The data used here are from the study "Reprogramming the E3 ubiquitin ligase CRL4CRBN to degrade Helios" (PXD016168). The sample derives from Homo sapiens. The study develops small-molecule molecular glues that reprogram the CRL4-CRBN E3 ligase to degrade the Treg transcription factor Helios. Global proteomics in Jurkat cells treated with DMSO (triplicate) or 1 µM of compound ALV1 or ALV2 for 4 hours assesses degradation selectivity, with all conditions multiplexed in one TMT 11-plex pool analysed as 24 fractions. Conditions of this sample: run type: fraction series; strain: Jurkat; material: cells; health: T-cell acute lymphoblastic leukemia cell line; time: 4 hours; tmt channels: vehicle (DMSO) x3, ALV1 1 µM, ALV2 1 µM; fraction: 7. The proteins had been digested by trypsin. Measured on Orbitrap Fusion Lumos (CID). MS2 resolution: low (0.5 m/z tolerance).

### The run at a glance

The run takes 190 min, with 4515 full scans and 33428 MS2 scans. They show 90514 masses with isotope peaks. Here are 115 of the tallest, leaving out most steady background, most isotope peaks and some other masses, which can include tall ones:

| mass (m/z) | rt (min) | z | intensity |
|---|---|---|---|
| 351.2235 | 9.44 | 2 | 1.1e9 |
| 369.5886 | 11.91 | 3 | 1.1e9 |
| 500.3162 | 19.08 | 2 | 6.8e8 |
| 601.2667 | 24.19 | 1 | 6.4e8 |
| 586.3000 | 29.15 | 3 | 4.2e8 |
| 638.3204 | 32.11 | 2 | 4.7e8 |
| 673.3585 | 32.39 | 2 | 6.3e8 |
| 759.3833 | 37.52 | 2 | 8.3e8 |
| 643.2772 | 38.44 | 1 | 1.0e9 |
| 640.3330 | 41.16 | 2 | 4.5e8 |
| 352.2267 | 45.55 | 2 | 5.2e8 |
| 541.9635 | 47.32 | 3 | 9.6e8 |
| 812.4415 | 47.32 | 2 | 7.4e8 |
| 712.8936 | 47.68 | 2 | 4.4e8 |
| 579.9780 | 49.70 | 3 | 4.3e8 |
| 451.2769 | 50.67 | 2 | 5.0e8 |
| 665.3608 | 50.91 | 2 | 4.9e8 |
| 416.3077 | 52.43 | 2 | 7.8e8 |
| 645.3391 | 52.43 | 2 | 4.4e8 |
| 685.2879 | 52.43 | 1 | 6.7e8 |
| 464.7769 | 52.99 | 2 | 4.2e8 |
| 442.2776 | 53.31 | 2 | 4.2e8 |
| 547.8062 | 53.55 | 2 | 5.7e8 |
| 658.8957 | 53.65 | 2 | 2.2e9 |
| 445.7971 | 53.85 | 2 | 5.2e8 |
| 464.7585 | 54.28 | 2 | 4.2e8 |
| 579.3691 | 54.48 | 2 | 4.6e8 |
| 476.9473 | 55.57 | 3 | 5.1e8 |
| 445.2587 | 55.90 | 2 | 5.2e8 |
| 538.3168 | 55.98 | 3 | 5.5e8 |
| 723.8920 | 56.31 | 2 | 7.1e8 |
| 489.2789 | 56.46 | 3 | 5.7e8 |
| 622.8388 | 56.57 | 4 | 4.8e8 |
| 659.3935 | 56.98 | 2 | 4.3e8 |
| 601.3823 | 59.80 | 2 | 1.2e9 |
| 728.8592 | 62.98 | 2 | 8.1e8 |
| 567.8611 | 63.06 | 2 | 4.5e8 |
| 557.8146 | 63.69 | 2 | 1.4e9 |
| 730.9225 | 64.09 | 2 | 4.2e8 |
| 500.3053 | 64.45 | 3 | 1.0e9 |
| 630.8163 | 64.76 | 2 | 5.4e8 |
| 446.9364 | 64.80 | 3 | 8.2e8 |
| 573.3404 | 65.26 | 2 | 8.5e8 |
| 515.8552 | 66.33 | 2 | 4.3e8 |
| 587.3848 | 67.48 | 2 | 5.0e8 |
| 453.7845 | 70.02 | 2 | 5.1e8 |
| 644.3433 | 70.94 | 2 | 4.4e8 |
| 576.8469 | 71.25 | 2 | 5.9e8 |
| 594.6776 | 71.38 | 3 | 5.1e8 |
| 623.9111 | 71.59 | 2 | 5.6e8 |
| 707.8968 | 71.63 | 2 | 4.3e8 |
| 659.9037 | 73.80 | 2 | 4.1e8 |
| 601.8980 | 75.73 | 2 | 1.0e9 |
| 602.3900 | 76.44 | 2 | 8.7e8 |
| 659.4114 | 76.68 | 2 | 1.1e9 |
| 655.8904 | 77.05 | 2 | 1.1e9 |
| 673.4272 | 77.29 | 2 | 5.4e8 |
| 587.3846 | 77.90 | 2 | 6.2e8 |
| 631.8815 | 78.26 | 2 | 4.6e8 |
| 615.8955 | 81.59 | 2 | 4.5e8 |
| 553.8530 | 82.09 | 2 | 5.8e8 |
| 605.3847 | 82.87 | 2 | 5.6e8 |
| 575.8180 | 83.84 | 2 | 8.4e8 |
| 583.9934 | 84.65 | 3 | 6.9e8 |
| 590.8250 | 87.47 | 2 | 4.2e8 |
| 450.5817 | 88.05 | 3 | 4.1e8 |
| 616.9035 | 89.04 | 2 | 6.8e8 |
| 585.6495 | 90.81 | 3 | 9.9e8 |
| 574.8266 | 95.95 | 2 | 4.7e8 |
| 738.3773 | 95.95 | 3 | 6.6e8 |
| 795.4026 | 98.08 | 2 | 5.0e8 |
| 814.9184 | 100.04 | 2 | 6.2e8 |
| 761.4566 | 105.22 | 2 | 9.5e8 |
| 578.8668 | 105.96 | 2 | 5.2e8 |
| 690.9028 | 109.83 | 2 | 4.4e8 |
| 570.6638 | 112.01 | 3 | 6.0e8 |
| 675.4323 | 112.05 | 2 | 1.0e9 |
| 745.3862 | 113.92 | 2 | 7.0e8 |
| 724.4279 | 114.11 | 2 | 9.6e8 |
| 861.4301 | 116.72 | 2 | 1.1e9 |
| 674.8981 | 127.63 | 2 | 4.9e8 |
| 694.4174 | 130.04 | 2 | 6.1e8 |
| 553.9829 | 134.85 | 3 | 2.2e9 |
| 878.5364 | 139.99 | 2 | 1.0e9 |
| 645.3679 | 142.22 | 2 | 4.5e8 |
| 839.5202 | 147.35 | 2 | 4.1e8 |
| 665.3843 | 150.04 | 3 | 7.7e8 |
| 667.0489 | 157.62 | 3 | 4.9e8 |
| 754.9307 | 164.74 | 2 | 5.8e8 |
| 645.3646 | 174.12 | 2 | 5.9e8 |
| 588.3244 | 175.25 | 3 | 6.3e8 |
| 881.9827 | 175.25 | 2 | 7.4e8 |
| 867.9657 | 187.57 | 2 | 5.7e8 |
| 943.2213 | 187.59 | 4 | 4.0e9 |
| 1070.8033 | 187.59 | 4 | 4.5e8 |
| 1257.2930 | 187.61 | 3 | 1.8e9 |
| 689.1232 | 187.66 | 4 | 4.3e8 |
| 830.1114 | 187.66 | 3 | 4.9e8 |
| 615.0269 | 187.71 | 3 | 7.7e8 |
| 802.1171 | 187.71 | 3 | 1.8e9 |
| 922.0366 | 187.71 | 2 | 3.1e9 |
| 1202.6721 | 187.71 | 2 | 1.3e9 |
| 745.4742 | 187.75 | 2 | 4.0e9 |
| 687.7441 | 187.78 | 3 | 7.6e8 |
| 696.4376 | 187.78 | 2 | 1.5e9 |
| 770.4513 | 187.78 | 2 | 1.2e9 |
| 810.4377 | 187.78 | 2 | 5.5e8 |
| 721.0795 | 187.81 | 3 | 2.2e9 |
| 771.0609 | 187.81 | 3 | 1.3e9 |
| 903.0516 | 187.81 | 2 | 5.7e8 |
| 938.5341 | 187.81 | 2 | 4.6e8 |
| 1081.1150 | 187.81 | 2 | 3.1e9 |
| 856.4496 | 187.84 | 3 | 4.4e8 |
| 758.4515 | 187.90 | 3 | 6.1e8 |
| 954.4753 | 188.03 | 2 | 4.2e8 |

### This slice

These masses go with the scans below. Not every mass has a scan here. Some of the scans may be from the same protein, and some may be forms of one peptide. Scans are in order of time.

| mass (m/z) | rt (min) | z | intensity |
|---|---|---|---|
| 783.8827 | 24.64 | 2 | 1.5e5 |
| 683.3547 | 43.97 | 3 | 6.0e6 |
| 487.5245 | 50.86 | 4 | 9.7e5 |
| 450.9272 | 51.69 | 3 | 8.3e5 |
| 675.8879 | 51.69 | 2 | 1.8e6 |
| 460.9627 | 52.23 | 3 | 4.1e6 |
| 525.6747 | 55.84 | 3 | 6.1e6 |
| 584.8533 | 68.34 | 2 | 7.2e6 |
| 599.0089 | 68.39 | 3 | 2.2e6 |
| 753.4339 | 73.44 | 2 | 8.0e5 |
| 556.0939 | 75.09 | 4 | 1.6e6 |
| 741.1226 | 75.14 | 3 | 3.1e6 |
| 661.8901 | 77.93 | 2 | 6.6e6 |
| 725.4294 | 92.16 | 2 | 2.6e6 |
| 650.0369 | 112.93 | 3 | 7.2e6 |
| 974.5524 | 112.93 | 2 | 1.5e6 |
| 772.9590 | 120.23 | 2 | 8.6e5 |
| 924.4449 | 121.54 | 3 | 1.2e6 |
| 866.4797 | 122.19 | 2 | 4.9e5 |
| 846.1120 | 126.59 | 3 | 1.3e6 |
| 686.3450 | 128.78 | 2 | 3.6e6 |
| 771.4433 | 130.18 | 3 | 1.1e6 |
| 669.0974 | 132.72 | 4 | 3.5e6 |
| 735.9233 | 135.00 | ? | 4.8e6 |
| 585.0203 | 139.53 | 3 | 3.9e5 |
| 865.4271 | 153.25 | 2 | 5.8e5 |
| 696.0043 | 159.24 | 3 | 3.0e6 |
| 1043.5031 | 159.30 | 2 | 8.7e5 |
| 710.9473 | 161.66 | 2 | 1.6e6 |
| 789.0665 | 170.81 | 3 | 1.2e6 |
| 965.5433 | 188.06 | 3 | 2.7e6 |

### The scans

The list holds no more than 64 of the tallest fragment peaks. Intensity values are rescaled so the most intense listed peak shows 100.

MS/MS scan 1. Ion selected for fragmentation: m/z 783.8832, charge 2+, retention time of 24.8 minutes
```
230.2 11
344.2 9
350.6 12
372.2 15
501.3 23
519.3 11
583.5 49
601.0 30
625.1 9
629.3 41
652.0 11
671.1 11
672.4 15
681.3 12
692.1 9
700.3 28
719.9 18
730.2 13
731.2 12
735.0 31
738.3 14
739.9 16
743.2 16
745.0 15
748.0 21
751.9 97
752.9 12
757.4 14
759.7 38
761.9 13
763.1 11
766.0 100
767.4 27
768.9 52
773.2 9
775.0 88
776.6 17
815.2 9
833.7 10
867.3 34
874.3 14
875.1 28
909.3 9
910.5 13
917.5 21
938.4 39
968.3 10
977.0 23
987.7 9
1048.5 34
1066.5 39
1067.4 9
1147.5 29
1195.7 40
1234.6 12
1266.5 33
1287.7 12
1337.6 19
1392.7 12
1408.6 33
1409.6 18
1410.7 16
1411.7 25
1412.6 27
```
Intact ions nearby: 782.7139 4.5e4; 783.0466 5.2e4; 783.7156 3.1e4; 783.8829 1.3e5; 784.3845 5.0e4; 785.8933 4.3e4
Fragment assignments: 344.2 = a2, 372.2 = b2, 501.3 = b3, 519.3 = y5, 629.3 = b4, 672.4 = a5, 700.3 = b5, 757.4 = b6, 775.0 = precursor-H2O++, 867.3 = y8, 917.5 = b7, 938.4 = y9, 1048.5 = b8, 1066.5 = y10, 1067.4 = y10 13C, 1147.5 = b9, 1195.7 = y11, 1234.6 = b10, 1266.5 = y12, 1287.7 = b11-H2O, 1392.7 = b12
Ranking: {"(+229.16)-AAEQAGC(+57.02)MVSASR": "almost certain"}

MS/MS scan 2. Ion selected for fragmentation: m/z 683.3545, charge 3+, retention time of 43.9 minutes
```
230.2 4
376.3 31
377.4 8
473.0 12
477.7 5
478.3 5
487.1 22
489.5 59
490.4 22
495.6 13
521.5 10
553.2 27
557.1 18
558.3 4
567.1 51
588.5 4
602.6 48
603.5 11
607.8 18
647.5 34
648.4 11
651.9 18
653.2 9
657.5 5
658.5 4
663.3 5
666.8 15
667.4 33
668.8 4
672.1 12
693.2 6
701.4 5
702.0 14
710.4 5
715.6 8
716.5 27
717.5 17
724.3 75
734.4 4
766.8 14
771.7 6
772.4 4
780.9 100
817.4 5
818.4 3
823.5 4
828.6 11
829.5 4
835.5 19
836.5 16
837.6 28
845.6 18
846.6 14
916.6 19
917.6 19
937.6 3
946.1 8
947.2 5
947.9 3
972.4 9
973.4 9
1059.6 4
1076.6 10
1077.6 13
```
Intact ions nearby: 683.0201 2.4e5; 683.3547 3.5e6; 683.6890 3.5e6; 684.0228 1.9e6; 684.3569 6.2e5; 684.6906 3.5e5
Fragment assignments: 376.3 = y1, 377.4 = y1 13C, 487.1 = b7++, 489.5 = y2, 490.4 = y2 13C, 567.1 = b8++, 602.6 = y3 or b9++, 607.8 = y8++, 647.5 = b4, 648.4 = b4 13C, 666.8 = b10++, 701.4 = y10++, 716.5 = y4, 734.4 = b5, 817.4 = b6-H2O, 828.6 = y5-NH3 or b13-NH3++, 835.5 = b6, 845.6 = y5, 916.6 = y6, 972.4 = b7, 1076.6 = y7
Ranking: {"(+229.16)-SSQDSTHC(+57.02)AENLLK(+229.16)": "almost certain"}

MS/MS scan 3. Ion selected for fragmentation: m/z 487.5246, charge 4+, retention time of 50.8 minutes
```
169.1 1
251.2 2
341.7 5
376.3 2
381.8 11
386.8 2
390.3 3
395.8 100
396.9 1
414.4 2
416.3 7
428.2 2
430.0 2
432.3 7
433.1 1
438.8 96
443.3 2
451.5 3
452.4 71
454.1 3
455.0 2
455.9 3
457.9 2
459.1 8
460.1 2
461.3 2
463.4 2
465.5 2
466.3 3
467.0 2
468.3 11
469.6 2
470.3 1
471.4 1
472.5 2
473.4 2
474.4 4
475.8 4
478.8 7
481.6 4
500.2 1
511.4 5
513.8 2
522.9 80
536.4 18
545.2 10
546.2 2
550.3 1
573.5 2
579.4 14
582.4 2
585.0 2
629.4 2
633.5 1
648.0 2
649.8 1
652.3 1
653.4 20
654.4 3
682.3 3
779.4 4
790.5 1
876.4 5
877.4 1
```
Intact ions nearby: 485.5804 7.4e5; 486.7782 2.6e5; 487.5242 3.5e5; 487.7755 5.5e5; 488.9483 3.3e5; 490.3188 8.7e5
Fragment assignments: 341.7 = y6++, 390.3 = y7++, 395.8 = b6++, 416.3 = y4, 438.8 = y8++, 452.4 = b7++, 468.3 = b12+++, 474.4 = y9++, 511.4 = b3, 522.9 = y10++, 536.4 = b9++, 545.2 = y5, 546.2 = y5 13C, 579.4 = y11++, 582.4 = b4, 653.4 = b5, 654.4 = b5 13C, 682.3 = y6, 779.4 = y7, 876.4 = y8, 877.4 = y8 13C
Ranking: {"(+229.16)-ALPAAHIPAPPHEGSPR": "almost certain"}

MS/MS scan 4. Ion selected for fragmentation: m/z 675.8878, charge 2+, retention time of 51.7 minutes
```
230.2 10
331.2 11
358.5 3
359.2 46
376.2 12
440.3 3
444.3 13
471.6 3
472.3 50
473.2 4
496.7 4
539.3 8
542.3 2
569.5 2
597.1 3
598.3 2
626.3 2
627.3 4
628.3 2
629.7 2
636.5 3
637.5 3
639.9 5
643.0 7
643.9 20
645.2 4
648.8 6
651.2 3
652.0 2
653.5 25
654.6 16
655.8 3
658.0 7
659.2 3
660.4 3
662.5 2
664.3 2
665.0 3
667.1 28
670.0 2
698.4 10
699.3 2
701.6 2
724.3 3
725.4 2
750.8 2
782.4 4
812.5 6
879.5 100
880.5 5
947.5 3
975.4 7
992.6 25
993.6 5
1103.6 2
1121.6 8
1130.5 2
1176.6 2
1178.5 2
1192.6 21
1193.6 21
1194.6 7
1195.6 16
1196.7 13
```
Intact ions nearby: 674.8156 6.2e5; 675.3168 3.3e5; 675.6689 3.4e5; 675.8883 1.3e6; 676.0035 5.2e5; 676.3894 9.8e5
Fragment assignments: 331.2 = a1, 359.2 = b1, 376.2 = y1, 440.3 = y5++, 444.3 = a2, 472.3 = b2, 473.2 = b2 13C, 496.7 = y6++, 539.3 = y2, 653.5 = y3, 667.1 = precursor-H2O++, 698.4 = b4, 699.3 = b4 13C, 782.4 = y4, 812.5 = b5, 879.5 = y5, 880.5 = y5 13C, 947.5 = a6, 992.6 = y6, 993.6 = y6 13C
Ranking: {"(+229.16)-ELPENYK(+229.16)": "almost certain"}

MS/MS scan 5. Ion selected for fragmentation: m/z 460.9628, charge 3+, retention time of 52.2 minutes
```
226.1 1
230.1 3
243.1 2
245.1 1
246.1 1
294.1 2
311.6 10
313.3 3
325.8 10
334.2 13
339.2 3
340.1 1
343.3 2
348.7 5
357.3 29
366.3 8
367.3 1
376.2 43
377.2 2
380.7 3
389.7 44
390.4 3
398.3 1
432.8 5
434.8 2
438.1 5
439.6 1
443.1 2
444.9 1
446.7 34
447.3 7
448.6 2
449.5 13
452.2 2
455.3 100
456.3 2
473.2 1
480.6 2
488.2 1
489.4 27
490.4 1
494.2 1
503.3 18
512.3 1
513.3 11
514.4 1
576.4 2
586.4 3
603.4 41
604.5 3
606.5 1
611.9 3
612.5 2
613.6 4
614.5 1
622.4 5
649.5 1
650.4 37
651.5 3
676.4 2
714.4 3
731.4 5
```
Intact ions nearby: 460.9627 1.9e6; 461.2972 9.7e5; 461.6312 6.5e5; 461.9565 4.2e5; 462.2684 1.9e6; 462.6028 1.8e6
Fragment assignments: 325.8 = b4++, 366.3 = y4++, 376.2 = y1, 377.2 = y1 13C, 389.7 = b5++, 446.7 = b6++, 455.3 = precursor-H2O+++, 489.4 = y2, 490.4 = y2 13C, 503.3 = b7++, 513.3 = b3, 514.4 = b3 13C, 586.4 = y3-NH3, 603.4 = y3, 604.5 = y3 13C, 650.4 = b4, 651.5 = b4 13C, 714.4 = y4-NH3, 731.4 = y4
Ranking: {"(+229.16)-LLGHQNLK(+229.16)": "almost certain"}

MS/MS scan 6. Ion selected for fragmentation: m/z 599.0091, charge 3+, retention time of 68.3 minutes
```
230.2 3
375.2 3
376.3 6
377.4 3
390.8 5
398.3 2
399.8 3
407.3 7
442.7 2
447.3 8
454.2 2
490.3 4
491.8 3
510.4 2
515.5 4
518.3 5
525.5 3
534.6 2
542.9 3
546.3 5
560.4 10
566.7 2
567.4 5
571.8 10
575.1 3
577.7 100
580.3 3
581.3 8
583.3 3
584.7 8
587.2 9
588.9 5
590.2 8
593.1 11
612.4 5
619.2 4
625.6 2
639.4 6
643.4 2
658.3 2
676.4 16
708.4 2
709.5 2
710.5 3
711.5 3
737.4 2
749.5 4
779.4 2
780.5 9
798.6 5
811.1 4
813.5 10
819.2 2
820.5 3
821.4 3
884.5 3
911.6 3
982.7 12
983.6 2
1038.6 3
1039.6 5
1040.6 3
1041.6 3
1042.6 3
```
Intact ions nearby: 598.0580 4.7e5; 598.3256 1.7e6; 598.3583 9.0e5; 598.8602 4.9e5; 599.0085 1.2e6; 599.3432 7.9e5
Fragment assignments: 407.3 = y7++, 442.7 = y8++, 447.3 = b7-H2O++, 491.8 = b8++, 515.5 = b3, 518.3 = y4, 542.9 = y10++, 560.4 = b9++, 588.9 = b10++, 593.1 = precursor-H2O+++, 612.4 = b4, 639.4 = b11++, 658.3 = y6-H2O, 676.4 = y6, 780.5 = b6-H2O, 798.6 = b6, 811.1 = b14++, 813.5 = y7, 884.5 = y8, 911.6 = b7, 982.7 = b8, 983.6 = b8 13C
Ranking: {"(+229.16)-ALTPVSIAHGTPVM(+15.99)R": "almost certain"}

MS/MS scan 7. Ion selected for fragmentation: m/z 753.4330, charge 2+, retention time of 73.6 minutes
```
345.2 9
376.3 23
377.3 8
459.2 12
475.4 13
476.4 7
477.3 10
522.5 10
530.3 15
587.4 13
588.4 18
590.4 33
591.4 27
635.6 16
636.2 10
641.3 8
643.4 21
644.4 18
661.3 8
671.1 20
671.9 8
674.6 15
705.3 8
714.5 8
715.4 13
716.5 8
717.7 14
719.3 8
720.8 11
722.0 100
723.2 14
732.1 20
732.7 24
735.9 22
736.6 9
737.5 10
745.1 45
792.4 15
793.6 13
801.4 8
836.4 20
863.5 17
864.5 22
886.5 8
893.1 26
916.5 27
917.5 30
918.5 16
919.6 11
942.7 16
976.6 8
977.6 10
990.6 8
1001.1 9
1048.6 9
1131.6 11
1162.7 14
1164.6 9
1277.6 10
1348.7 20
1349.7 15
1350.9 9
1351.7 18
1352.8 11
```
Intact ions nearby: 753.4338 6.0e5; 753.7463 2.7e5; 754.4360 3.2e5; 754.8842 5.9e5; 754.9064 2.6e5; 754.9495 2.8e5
Fragment assignments: 345.2 = b1, 376.3 = y1, 377.3 = y1 13C, 459.2 = b2, 477.3 = y2, 530.3 = b3, 590.4 = y3, 643.4 = b4, 705.3 = y4, 714.5 = b5, 792.4 = y5, 801.4 = b6, 863.5 = y6, 916.5 = b7, 976.6 = y7
Ranking: {"(+229.16)-DNALASDLTK(+229.16)": "almost certain"}

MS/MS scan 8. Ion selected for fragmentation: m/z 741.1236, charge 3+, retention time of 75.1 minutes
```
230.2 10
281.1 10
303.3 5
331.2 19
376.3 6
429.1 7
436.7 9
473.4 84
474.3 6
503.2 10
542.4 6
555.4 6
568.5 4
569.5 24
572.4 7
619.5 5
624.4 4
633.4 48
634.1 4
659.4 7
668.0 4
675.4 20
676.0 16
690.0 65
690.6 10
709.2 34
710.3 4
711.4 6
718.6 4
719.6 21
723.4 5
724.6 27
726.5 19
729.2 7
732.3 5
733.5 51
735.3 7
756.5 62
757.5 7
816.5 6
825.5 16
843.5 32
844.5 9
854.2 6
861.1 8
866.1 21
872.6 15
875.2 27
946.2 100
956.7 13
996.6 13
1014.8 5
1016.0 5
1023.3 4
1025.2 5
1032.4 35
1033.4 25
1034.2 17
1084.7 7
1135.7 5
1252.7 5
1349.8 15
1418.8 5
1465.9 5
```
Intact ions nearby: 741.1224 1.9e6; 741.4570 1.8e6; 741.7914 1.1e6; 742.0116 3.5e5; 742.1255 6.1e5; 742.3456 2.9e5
Fragment assignments: 303.3 = a1, 331.2 = b1, 376.3 = y1, 436.7 = b4++, 473.4 = y2, 474.3 = y2 13C, 555.4 = y3-NH3, 569.5 = b7++ or y9-H2O++, 572.4 = y3, 633.4 = b8++, 659.4 = y4, 675.4 = y11++, 690.0 = b9++, 724.6 = b10-H2O++, 733.5 = b10++, 735.3 = precursor-H2O+++, 756.5 = y5, 757.5 = y5 13C, 816.5 = b12-H2O++, 825.5 = b12++ or y6-H2O, 843.5 = y6, 844.5 = y6 13C, 854.2 = y12++, 866.1 = b13-H2O++, 872.6 = b4, 875.2 = b13++, 946.2 = y14++, 956.7 = y7, 1084.7 = y8, 1252.7 = y10, 1349.8 = y11, 1465.9 = b10
Ranking: {"(+229.16)-TPSK(+229.16)PPAQLSPSVPK(+229.16)": "almost certain"}

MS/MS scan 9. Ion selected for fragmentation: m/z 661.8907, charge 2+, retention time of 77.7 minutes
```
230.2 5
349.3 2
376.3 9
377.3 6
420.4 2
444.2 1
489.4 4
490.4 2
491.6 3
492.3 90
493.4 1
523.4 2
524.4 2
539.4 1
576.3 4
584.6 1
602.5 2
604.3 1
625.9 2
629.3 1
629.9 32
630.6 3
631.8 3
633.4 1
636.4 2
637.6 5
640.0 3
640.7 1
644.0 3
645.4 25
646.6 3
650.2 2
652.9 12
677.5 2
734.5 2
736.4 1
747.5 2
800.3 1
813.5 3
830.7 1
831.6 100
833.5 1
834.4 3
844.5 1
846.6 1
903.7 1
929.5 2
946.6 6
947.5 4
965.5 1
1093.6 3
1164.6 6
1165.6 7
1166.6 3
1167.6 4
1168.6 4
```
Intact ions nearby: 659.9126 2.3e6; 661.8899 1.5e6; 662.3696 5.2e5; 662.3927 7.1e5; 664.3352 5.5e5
Fragment assignments: 376.3 = y1, 377.3 = b1, 489.4 = y2, 490.4 = y2 13C, 492.3 = b2, 493.4 = b2 13C, 576.3 = y3, 652.9 = precursor-H2O++, 734.5 = y5, 747.5 = b5, 813.5 = y6-H2O, 831.6 = y6, 834.4 = b6, 946.6 = y7, 947.5 = b7
Ranking: {"(+229.16)-FDPGTSIK(+229.16)": "almost certain"}

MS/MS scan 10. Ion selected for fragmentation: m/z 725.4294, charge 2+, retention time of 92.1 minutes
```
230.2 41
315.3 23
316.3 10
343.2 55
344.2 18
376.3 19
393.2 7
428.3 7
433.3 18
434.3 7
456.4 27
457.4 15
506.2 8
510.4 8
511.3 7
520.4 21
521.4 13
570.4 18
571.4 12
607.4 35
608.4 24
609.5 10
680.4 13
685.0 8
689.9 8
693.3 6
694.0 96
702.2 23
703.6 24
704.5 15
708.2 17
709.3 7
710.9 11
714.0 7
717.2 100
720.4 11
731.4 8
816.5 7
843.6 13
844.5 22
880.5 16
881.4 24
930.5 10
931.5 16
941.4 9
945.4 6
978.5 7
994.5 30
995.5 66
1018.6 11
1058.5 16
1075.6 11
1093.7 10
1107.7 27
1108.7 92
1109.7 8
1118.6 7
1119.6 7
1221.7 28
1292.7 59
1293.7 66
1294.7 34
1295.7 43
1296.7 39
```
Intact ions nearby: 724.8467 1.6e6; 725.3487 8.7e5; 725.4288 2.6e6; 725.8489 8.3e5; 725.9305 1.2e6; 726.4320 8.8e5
Fragment assignments: 315.3 = a1, 343.2 = b1, 376.3 = y1, 428.3 = a2, 433.3 = y2, 434.3 = y2 13C, 456.4 = b2, 520.4 = y3, 570.4 = b3, 607.4 = y4, 720.4 = y5, 843.6 = b5, 880.5 = y6, 930.5 = b6, 994.5 = y7, 1107.7 = y8
Ranking: {"(+229.16)-IINC(+57.02)LSSGK(+229.16)": "almost certain"}

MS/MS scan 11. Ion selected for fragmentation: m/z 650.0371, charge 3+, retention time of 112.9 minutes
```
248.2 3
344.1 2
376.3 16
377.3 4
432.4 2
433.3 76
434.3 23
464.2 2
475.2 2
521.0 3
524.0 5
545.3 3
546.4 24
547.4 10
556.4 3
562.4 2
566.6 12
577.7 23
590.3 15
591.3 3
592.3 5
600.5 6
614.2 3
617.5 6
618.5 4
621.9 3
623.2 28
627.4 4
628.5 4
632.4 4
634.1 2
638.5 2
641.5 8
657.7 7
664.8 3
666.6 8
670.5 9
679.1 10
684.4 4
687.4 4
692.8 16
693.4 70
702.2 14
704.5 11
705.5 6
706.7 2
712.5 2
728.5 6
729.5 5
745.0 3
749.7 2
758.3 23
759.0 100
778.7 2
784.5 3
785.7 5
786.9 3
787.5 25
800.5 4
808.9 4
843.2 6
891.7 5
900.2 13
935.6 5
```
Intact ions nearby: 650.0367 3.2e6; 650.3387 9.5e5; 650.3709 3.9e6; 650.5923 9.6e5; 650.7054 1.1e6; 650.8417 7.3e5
Fragment assignments: 344.1 = b1, 376.3 = y1, 377.3 = y1 13C, 433.3 = y2, 434.3 = y2 13C, 546.4 = y3, 547.4 = y3 13C, 556.4 = b3, 566.6 = b8++, 617.5 = y4, 623.2 = b9++, 627.4 = b4, 666.6 = b10++, 702.2 = b11++, 704.5 = y5, 705.5 = y5 13C, 728.5 = b5, 758.3 = b12++, 800.5 = y6-NH3
Ranking: {"(+229.16)-NVIATENC(+57.02)ISAIGK(+229.16)": "almost certain"}

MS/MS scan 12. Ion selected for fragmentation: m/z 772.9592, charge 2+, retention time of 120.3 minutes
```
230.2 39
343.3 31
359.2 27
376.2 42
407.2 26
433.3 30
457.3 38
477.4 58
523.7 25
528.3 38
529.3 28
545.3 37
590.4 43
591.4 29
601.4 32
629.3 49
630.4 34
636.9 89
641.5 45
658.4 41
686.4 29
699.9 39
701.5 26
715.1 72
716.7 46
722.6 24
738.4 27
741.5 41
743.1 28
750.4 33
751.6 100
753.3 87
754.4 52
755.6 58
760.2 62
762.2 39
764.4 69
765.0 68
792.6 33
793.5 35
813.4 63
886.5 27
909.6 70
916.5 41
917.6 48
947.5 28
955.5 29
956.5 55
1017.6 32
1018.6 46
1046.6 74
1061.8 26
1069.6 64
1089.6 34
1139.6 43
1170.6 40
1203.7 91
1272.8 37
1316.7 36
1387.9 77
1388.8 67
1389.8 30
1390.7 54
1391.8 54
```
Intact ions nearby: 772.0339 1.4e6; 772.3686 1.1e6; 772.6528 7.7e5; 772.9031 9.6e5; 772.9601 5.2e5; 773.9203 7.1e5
Fragment assignments: 343.3 = b1, 359.2 = y1-NH3, 376.2 = y1, 457.3 = b2, 477.4 = y2, 528.3 = b3, 590.4 = y3, 629.3 = b4, 753.3 = y4, 754.4 = y4 13C, 792.6 = b5, 916.5 = y5, 955.5 = b6, 1017.6 = y6
Ranking: {"(+229.16)-LNATYYITK(+229.16)": "almost certain"}

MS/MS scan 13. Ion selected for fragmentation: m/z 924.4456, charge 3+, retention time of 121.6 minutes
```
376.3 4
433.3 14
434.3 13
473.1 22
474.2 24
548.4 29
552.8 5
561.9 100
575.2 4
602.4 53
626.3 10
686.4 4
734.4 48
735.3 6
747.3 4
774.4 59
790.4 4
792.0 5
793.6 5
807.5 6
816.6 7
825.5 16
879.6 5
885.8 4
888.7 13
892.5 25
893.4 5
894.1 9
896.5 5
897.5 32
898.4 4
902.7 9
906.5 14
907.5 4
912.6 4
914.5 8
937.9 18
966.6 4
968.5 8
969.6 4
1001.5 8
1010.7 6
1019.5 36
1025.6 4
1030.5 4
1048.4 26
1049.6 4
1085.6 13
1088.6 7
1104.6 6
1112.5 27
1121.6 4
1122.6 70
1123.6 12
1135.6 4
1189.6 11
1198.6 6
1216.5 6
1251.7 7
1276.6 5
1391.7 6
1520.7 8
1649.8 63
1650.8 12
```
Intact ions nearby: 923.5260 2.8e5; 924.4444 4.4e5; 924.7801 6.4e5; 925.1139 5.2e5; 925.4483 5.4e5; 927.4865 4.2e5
Fragment assignments: 376.3 = y1, 433.3 = y2, 548.4 = y3, 561.9 = y8++, 602.4 = b4, 626.3 = y9++, 734.4 = y4, 735.3 = y4 13C, 792.0 = y12++, 816.6 = b14-H2O++, 825.5 = b14++, 879.6 = y5-H2O, 896.5 = b7-H2O, 897.5 = y5, 898.4 = y5 13C, 902.7 = b16++, 914.5 = b7, 937.9 = b17++, 968.5 = y6, 969.6 = y6 13C, 1001.5 = b8, 1019.5 = b18++, 1025.6 = y7, 1085.6 = y18++, 1088.6 = b9, 1104.6 = y8-H2O, 1122.6 = y8, 1123.6 = y8 13C, 1189.6 = b10, 1198.6 = b21++, 1251.7 = y9, 1276.6 = b11, 1391.7 = b12, 1520.7 = b13, 1649.8 = b14, 1650.8 = b14 13C
Ranking: {"(+229.16)-GFPAPSQSSTSDEEPGAYWN(+0.98)GK(+229.16)": "almost certain"}

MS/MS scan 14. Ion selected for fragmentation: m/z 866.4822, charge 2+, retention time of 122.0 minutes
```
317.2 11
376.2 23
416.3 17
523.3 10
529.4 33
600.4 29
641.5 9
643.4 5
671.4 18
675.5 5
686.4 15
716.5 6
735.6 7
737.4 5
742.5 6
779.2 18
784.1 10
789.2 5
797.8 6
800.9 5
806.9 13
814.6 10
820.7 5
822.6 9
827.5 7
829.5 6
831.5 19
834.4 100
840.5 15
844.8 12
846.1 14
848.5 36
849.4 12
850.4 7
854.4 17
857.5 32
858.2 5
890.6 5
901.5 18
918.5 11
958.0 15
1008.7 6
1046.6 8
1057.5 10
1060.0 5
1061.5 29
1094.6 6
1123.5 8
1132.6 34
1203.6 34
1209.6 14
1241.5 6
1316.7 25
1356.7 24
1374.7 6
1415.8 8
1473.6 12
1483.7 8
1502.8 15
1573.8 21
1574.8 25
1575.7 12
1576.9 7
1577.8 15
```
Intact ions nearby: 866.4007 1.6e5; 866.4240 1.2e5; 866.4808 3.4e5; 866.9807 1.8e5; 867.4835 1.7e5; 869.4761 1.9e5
Fragment assignments: 317.2 = b1, 376.2 = y1, 416.3 = b2, 523.3 = y2, 529.4 = b3, 600.4 = b4, 643.4 = a5, 671.4 = b5, 686.4 = y3, 814.6 = y4, 831.5 = b6, 857.5 = precursor-H2O++, 890.6 = a7, 901.5 = y5, 918.5 = b7, 1046.6 = b8, 1061.5 = y6, 1132.6 = y7, 1203.6 = y8, 1209.6 = b9, 1316.7 = y9, 1356.7 = b10, 1415.8 = y10
Ranking: {"(+229.16)-SVLAAC(+57.02)SQYFK(+229.16)": "almost certain"}

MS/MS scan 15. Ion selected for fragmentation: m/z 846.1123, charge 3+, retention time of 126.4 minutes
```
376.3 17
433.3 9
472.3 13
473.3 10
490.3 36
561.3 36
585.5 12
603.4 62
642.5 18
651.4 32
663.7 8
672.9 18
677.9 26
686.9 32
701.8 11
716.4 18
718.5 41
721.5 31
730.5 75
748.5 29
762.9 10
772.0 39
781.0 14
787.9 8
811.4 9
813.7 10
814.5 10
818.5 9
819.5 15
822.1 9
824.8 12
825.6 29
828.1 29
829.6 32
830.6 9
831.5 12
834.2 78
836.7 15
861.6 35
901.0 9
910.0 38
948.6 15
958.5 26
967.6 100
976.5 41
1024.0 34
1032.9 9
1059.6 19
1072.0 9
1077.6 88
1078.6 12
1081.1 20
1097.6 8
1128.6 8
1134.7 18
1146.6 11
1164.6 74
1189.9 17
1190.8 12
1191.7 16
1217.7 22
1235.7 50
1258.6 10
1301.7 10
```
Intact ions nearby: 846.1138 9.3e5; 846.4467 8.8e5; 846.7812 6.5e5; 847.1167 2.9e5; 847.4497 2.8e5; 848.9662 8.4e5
Fragment assignments: 376.3 = y1, 472.3 = b2, 490.3 = y2, 585.5 = b3, 603.4 = y3, 642.5 = y9-H2O++, 651.4 = y9++, 677.9 = b10-H2O++, 686.9 = b10++, 701.8 = y10++, 718.5 = y4, 721.5 = b11-H2O++ or y11-H2O++, 730.5 = y11++ or b11++, 748.5 = b4, 772.0 = b12-H2O++, 781.0 = b12++, 861.6 = b5, 901.0 = b14-H2O++, 910.0 = b14++, 948.6 = b6, 958.5 = y6-H2O or b15-H2O++, 967.6 = b15++, 976.5 = y6, 1024.0 = b16++, 1032.9 = y16++, 1059.6 = b7-H2O or y7-H2O, 1077.6 = y7 or b7, 1081.1 = b17++, 1097.6 = y17++, 1134.7 = b8, 1146.6 = y8-H2O, 1164.6 = y8, 1217.7 = b9-H2O, 1235.7 = b9, 1301.7 = y9
Ranking: {"(+229.16)-LEIYISEGTHSTEEDINK(+229.16)": "almost certain"}

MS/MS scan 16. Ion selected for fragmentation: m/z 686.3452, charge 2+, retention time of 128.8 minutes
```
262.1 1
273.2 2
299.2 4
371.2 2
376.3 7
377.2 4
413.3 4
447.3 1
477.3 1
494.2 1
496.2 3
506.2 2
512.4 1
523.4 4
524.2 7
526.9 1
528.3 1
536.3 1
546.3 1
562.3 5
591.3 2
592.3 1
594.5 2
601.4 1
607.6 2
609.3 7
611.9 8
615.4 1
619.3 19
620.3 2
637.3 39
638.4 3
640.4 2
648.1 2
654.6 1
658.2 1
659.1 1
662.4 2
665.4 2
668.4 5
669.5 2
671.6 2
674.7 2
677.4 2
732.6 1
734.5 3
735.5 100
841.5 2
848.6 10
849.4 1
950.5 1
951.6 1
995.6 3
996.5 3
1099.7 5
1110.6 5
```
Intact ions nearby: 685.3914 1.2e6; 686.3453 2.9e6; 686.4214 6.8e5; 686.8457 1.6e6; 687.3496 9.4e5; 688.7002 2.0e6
Fragment assignments: 376.3 = y1, 377.2 = b3, 496.2 = a4, 506.2 = b4-H2O, 523.4 = y2, 524.2 = b4, 609.3 = a5, 619.3 = b5-H2O, 620.3 = b5-H2O 13C, 637.3 = b5, 677.4 = precursor-H2O++, 735.5 = y4, 848.6 = y5, 995.6 = y6, 996.5 = b8, 1110.6 = y7
Ranking: {"TC(+57.02)DFLPDFK(+229.16)": "almost certain"}

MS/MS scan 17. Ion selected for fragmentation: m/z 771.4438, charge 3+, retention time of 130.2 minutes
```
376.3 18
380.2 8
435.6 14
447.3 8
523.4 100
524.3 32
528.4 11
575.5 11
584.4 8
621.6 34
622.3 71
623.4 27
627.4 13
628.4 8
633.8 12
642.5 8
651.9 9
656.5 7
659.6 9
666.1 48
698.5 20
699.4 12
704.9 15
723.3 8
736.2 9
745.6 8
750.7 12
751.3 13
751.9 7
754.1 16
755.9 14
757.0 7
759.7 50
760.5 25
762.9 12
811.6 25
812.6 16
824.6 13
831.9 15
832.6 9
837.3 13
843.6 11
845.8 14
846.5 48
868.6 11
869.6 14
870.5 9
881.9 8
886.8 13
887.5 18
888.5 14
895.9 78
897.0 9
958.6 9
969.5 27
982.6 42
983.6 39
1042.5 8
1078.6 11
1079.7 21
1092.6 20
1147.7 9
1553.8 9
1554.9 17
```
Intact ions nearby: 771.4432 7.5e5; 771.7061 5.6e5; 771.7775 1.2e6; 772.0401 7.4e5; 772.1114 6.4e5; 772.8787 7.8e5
Fragment assignments: 376.3 = y1, 523.4 = y2, 524.3 = y2 13C, 528.4 = b3, 622.3 = y3, 623.4 = y3 13C, 627.4 = b4 or b11++, 633.8 = y16+++, 666.1 = y10++, 698.5 = b5, 699.4 = b5 13C, 723.3 = y11++, 759.7 = y4, 760.5 = y4 13C, 811.6 = b6, 812.6 = b6 13C, 843.6 = y14++, 868.6 = b7, 869.6 = y5-H2O, 870.5 = y5-H2O 13C, 887.5 = y5, 895.9 = b16++, 958.6 = y6, 969.5 = b17++, 982.6 = b8, 1042.5 = y7-NH3, 1079.7 = b9, 1553.8 = b14
Ranking: {"(+229.16)-ALNVALGNPSSTAQHVFK(+229.16)": "almost certain"}

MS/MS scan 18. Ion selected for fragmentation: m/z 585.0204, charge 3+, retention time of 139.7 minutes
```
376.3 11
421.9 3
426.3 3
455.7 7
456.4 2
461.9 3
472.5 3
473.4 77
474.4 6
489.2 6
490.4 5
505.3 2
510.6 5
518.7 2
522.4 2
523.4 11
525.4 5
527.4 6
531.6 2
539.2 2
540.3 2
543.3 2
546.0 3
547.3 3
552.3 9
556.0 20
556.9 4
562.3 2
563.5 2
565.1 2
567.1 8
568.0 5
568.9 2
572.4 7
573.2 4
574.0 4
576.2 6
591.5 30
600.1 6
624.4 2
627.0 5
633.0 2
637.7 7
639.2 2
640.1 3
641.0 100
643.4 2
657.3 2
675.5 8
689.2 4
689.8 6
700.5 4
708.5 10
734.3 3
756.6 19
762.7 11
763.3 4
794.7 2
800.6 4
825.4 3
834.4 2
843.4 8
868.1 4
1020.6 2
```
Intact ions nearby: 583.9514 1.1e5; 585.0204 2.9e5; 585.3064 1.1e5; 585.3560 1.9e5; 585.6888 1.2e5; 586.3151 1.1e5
Fragment assignments: 376.3 = y1, 473.4 = y2, 474.4 = y2 13C, 556.0 = b10++, 572.4 = y3, 591.5 = b11++, 641.0 = b12++, 643.4 = y4, 657.3 = b5, 700.5 = y5, 756.6 = b6, 843.4 = b7
Ranking: {"(+229.16)-GPAMAVSPLGAVPK(+229.16)": "almost certain"}

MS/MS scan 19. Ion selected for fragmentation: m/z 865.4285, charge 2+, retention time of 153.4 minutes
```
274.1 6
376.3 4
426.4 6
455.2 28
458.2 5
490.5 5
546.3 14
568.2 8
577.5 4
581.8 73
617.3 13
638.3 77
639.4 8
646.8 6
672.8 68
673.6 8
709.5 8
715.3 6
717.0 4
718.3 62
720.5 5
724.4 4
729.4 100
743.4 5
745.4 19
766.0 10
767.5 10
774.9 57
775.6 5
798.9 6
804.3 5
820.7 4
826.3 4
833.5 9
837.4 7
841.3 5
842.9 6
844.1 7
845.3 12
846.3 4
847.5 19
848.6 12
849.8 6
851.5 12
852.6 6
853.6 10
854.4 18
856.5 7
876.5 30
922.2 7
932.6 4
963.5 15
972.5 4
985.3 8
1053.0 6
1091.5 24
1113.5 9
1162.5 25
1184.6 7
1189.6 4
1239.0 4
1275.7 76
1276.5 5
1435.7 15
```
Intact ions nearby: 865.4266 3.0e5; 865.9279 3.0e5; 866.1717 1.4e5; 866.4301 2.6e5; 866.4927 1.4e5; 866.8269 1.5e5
Fragment assignments: 455.2 = y3, 458.2 = b3-NH3, 546.3 = b4, 568.2 = y4, 617.3 = b5, 745.4 = b6, 767.5 = y6, 837.4 = y7-NH3, 854.4 = y7, 856.5 = precursor-H2O++, 876.5 = b7, 963.5 = b8, 985.3 = y8, 1091.5 = b9, 1113.5 = y9, 1162.5 = b10, 1184.6 = y10, 1275.7 = b11, 1276.5 = b11 13C, 1435.7 = b12
Ranking: {"(+229.16)-GSTAAQMSQALC(+57.02)LY": "almost certain"}

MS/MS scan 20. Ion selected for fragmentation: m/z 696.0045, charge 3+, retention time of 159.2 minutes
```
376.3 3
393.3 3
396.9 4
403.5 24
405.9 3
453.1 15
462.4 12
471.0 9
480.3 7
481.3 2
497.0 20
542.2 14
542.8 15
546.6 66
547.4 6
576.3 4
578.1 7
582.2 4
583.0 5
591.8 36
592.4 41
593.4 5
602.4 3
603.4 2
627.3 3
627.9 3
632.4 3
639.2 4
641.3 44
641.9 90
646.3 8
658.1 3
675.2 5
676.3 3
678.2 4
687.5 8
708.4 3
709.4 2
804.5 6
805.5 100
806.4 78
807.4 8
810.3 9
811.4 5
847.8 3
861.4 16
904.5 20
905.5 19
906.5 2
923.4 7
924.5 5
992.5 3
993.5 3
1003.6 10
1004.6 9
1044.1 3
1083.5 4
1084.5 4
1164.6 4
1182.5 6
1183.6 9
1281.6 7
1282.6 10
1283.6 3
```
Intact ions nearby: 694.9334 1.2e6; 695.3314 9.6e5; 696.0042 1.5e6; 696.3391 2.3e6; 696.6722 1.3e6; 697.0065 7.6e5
Fragment assignments: 376.3 = y3-NH3, 393.3 = y3, 403.5 = y7++, 453.1 = y8++, 462.4 = b6++ or y4-H2O, 480.3 = y4, 481.3 = y4 13C, 542.2 = b7++, 591.8 = b8++, 641.3 = b9++, 708.4 = y6, 805.5 = y7, 810.3 = b5, 811.4 = b5 13C, 904.5 = y8, 923.4 = b6, 1003.6 = y9, 1083.5 = b7, 1164.6 = b8-H2O, 1182.5 = b8, 1281.6 = b9
Ranking: {"(+229.16)-C(+57.02)GESM(+15.99)LC(+57.02)VVPDISAFR": "almost certain"}

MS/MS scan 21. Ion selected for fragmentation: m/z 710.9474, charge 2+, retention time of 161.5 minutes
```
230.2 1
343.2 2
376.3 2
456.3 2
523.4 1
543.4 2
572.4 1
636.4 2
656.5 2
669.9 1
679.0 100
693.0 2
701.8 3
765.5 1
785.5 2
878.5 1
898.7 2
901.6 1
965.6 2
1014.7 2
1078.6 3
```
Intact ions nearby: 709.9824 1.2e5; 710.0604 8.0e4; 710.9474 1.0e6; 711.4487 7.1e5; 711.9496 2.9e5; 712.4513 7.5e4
Fragment assignments: 343.2 = b1, 376.3 = y1, 456.3 = b2, 523.4 = y2, 543.4 = b3, 636.4 = y3, 656.5 = b4, 701.8 = precursor-H2O++, 785.5 = b5, 898.7 = b6, 965.6 = y6, 1078.6 = y7
Ranking: {"(+229.16)-ILSLELM(+15.99)K(+229.16)": "highly likely"}

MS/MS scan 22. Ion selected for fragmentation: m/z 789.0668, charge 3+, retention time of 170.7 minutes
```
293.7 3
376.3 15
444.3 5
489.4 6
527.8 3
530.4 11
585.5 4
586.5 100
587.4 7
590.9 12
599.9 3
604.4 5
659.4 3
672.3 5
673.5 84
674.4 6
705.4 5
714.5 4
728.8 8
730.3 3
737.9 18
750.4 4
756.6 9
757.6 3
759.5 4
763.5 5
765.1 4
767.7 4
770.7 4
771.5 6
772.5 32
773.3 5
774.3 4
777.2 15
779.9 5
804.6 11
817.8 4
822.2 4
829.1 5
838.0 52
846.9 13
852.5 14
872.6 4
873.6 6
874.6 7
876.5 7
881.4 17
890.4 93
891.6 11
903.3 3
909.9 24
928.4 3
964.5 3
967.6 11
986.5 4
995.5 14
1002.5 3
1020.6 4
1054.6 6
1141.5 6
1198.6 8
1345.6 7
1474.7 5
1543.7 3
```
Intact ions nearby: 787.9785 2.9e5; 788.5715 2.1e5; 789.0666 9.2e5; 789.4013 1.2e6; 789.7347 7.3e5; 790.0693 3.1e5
Fragment assignments: 293.7 = y3++, 376.3 = y1, 444.3 = b2, 489.4 = y2, 586.5 = y3, 587.4 = y3 13C, 590.9 = b9-H2O++, 599.9 = b9++, 604.4 = b3, 673.5 = y4, 674.4 = y4 13C, 705.4 = b4, 728.8 = b11-H2O++, 737.9 = b11++, 772.5 = b12-H2O++, 804.6 = y5, 838.0 = b13-H2O++, 846.9 = b13++, 852.5 = b5, 874.6 = y6-NH3, 881.4 = y14++ or b14-H2O++, 890.4 = b14++, 891.6 = y6, 967.6 = b6, 986.5 = b16-H2O++, 995.5 = b16++, 1002.5 = y7-H2O, 1020.6 = y7, 1054.6 = b7, 1141.5 = b8, 1198.6 = b9, 1345.6 = b10, 1474.7 = b11, 1543.7 = b12-H2O
Ranking: {"(+229.16)-TIC(+57.02)TFDSSGFESMSPIK(+229.16)": "almost certain"}

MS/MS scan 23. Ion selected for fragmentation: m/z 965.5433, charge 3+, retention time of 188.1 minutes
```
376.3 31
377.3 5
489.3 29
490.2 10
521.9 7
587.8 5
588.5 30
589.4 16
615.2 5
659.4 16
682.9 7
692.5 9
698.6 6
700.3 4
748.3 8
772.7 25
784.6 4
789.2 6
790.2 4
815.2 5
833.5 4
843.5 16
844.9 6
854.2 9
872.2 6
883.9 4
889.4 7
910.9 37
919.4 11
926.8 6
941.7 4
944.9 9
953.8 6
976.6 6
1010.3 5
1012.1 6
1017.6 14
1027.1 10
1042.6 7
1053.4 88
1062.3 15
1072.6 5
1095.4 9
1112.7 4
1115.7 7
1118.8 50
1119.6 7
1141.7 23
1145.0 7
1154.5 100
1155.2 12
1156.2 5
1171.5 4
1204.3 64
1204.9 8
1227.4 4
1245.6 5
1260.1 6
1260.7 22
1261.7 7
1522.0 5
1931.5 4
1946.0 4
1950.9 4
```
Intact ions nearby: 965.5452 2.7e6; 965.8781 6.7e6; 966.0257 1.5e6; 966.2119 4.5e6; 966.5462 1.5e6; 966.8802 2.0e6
Fragment assignments: 376.3 = y1, 377.3 = y1 13C, 489.3 = y2, 490.2 = y2 13C, 588.5 = y3, 589.4 = y3 13C, 615.2 = b5, 659.4 = y4, 748.3 = b14++, 772.7 = y5, 843.5 = y6, 854.2 = b16-H2O++, 910.9 = b17-H2O++, 919.4 = b17++, 944.9 = y7, 1017.6 = b19-H2O++, 1118.8 = b21++, 1145.0 = b22-H2O++, 1154.5 = b22++, 1204.9 = y22++, 1950.9 = b18
Ranking: {"(+229.16)-AVSGASAGDYSDAIETLLTAIAVIK(+229.16)": "highly likely"}

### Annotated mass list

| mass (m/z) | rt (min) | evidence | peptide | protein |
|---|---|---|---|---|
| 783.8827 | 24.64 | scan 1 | (+229.16)-AAEQAGC(+57.02)MVSASR | TYSND1 |
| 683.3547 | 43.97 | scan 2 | (+229.16)-SSQDSTHC(+57.02)AENLLK(+229.16) | XRCC1 |
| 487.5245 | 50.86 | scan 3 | (+229.16)-ALPAAHIPAPPHEGSPR | ZKSCAN1 |
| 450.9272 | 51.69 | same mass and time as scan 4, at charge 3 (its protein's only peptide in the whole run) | (+229.16)-ELPENYK(+229.16) | NUDT6 (rests on one peptide) |
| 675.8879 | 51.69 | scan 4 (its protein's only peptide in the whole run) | (+229.16)-ELPENYK(+229.16) | NUDT6 (rests on one peptide) |
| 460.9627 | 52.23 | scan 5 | (+229.16)-LLGHQNLK(+229.16) | HMMR |
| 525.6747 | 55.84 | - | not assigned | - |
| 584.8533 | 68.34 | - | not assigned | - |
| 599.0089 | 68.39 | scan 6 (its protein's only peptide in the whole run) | (+229.16)-ALTPVSIAHGTPVM(+15.99)R | ELF2 (rests on one peptide) |
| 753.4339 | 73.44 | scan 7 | (+229.16)-DNALASDLTK(+229.16) | REV3L |
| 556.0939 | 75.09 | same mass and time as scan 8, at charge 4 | (+229.16)-TPSK(+229.16)PPAQLSPSVPK(+229.16) | XRCC1 |
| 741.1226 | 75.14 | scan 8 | (+229.16)-TPSK(+229.16)PPAQLSPSVPK(+229.16) | XRCC1 |
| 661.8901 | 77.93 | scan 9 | (+229.16)-FDPGTSIK(+229.16) | CR2 |
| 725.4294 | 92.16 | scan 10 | (+229.16)-IINC(+57.02)LSSGK(+229.16) | CR2 |
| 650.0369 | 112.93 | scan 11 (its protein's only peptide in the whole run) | (+229.16)-NVIATENC(+57.02)ISAIGK(+229.16) | RANBP6 (rests on one peptide) |
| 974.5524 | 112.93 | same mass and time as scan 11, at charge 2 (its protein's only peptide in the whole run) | (+229.16)-NVIATENC(+57.02)ISAIGK(+229.16) | RANBP6 (rests on one peptide) |
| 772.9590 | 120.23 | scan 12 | (+229.16)-LNATYYITK(+229.16) | REV3L |
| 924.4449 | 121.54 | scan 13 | (+229.16)-GFPAPSQSSTSDEEPGAYWN(+0.98)GK(+229.16) | CGN |
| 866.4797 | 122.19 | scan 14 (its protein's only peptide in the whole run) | (+229.16)-SVLAAC(+57.02)SQYFK(+229.16) | ZBTB7A (rests on one peptide) |
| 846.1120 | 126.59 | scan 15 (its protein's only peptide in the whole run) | (+229.16)-LEIYISEGTHSTEEDINK(+229.16) | CIAO2A (rests on one peptide) |
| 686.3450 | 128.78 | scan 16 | TC(+57.02)DFLPDFK(+229.16) | SERPINB8 |
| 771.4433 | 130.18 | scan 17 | (+229.16)-ALNVALGNPSSTAQHVFK(+229.16) | REV3L |
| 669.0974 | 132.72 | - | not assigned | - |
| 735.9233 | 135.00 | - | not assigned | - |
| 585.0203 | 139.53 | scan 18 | (+229.16)-GPAMAVSPLGAVPK(+229.16) | TYSND1 |
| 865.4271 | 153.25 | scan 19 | (+229.16)-GSTAAQMSQALC(+57.02)LY | SERPINB8 |
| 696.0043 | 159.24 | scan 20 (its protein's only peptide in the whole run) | (+229.16)-C(+57.02)GESM(+15.99)LC(+57.02)VVPDISAFR | RBPJ (rests on one peptide) |
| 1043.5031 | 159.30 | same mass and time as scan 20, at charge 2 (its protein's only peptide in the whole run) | (+229.16)-C(+57.02)GESM(+15.99)LC(+57.02)VVPDISAFR | RBPJ (rests on one peptide) |
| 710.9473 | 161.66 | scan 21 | (+229.16)-ILSLELM(+15.99)K(+229.16) | HMMR |
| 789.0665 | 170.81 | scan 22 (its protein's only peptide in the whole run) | (+229.16)-TIC(+57.02)TFDSSGFESMSPIK(+229.16) | CDCA2 (rests on one peptide) |
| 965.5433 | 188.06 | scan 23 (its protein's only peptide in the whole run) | (+229.16)-AVSGASAGDYSDAIETLLTAIAVIK(+229.16) | CPSF7 (rests on one peptide) |

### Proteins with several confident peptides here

- Scans 1 and 18: 2 peptides of Peroxisomal leader peptide-processing protease (TYSND1, Q2T9J0). These scans cover residues 11-23 and 202-215 of its 566 residues.
- Scans 2 and 8: 2 peptides of DNA repair protein XRCC1 (XRCC1, P18887). These scans cover residues 13-26 and 257-271 of its 633 residues.
- Scans 5 and 21: 2 peptides of Hyaluronan mediated motility receptor (HMMR, O75330). These scans cover residues 165-172 and 628-635 of its 724 residues.
- Scans 7, 12 and 17: 3 peptides of DNA polymerase zeta catalytic subunit (REV3L, O60673). These scans cover residues 86-103, 870-879 and 2980-2988 of its 3130 residues.
- Scans 9 and 10: 2 peptides of Complement receptor type 2 (CR2, P20023). These scans cover residues 194-202 and 429-436 of its 1033 residues.
- Scans 16 and 19: 2 peptides of Serpin B8 (SERPINB8, P50452). These scans cover residues 48-61 and 97-105 of its 374 residues.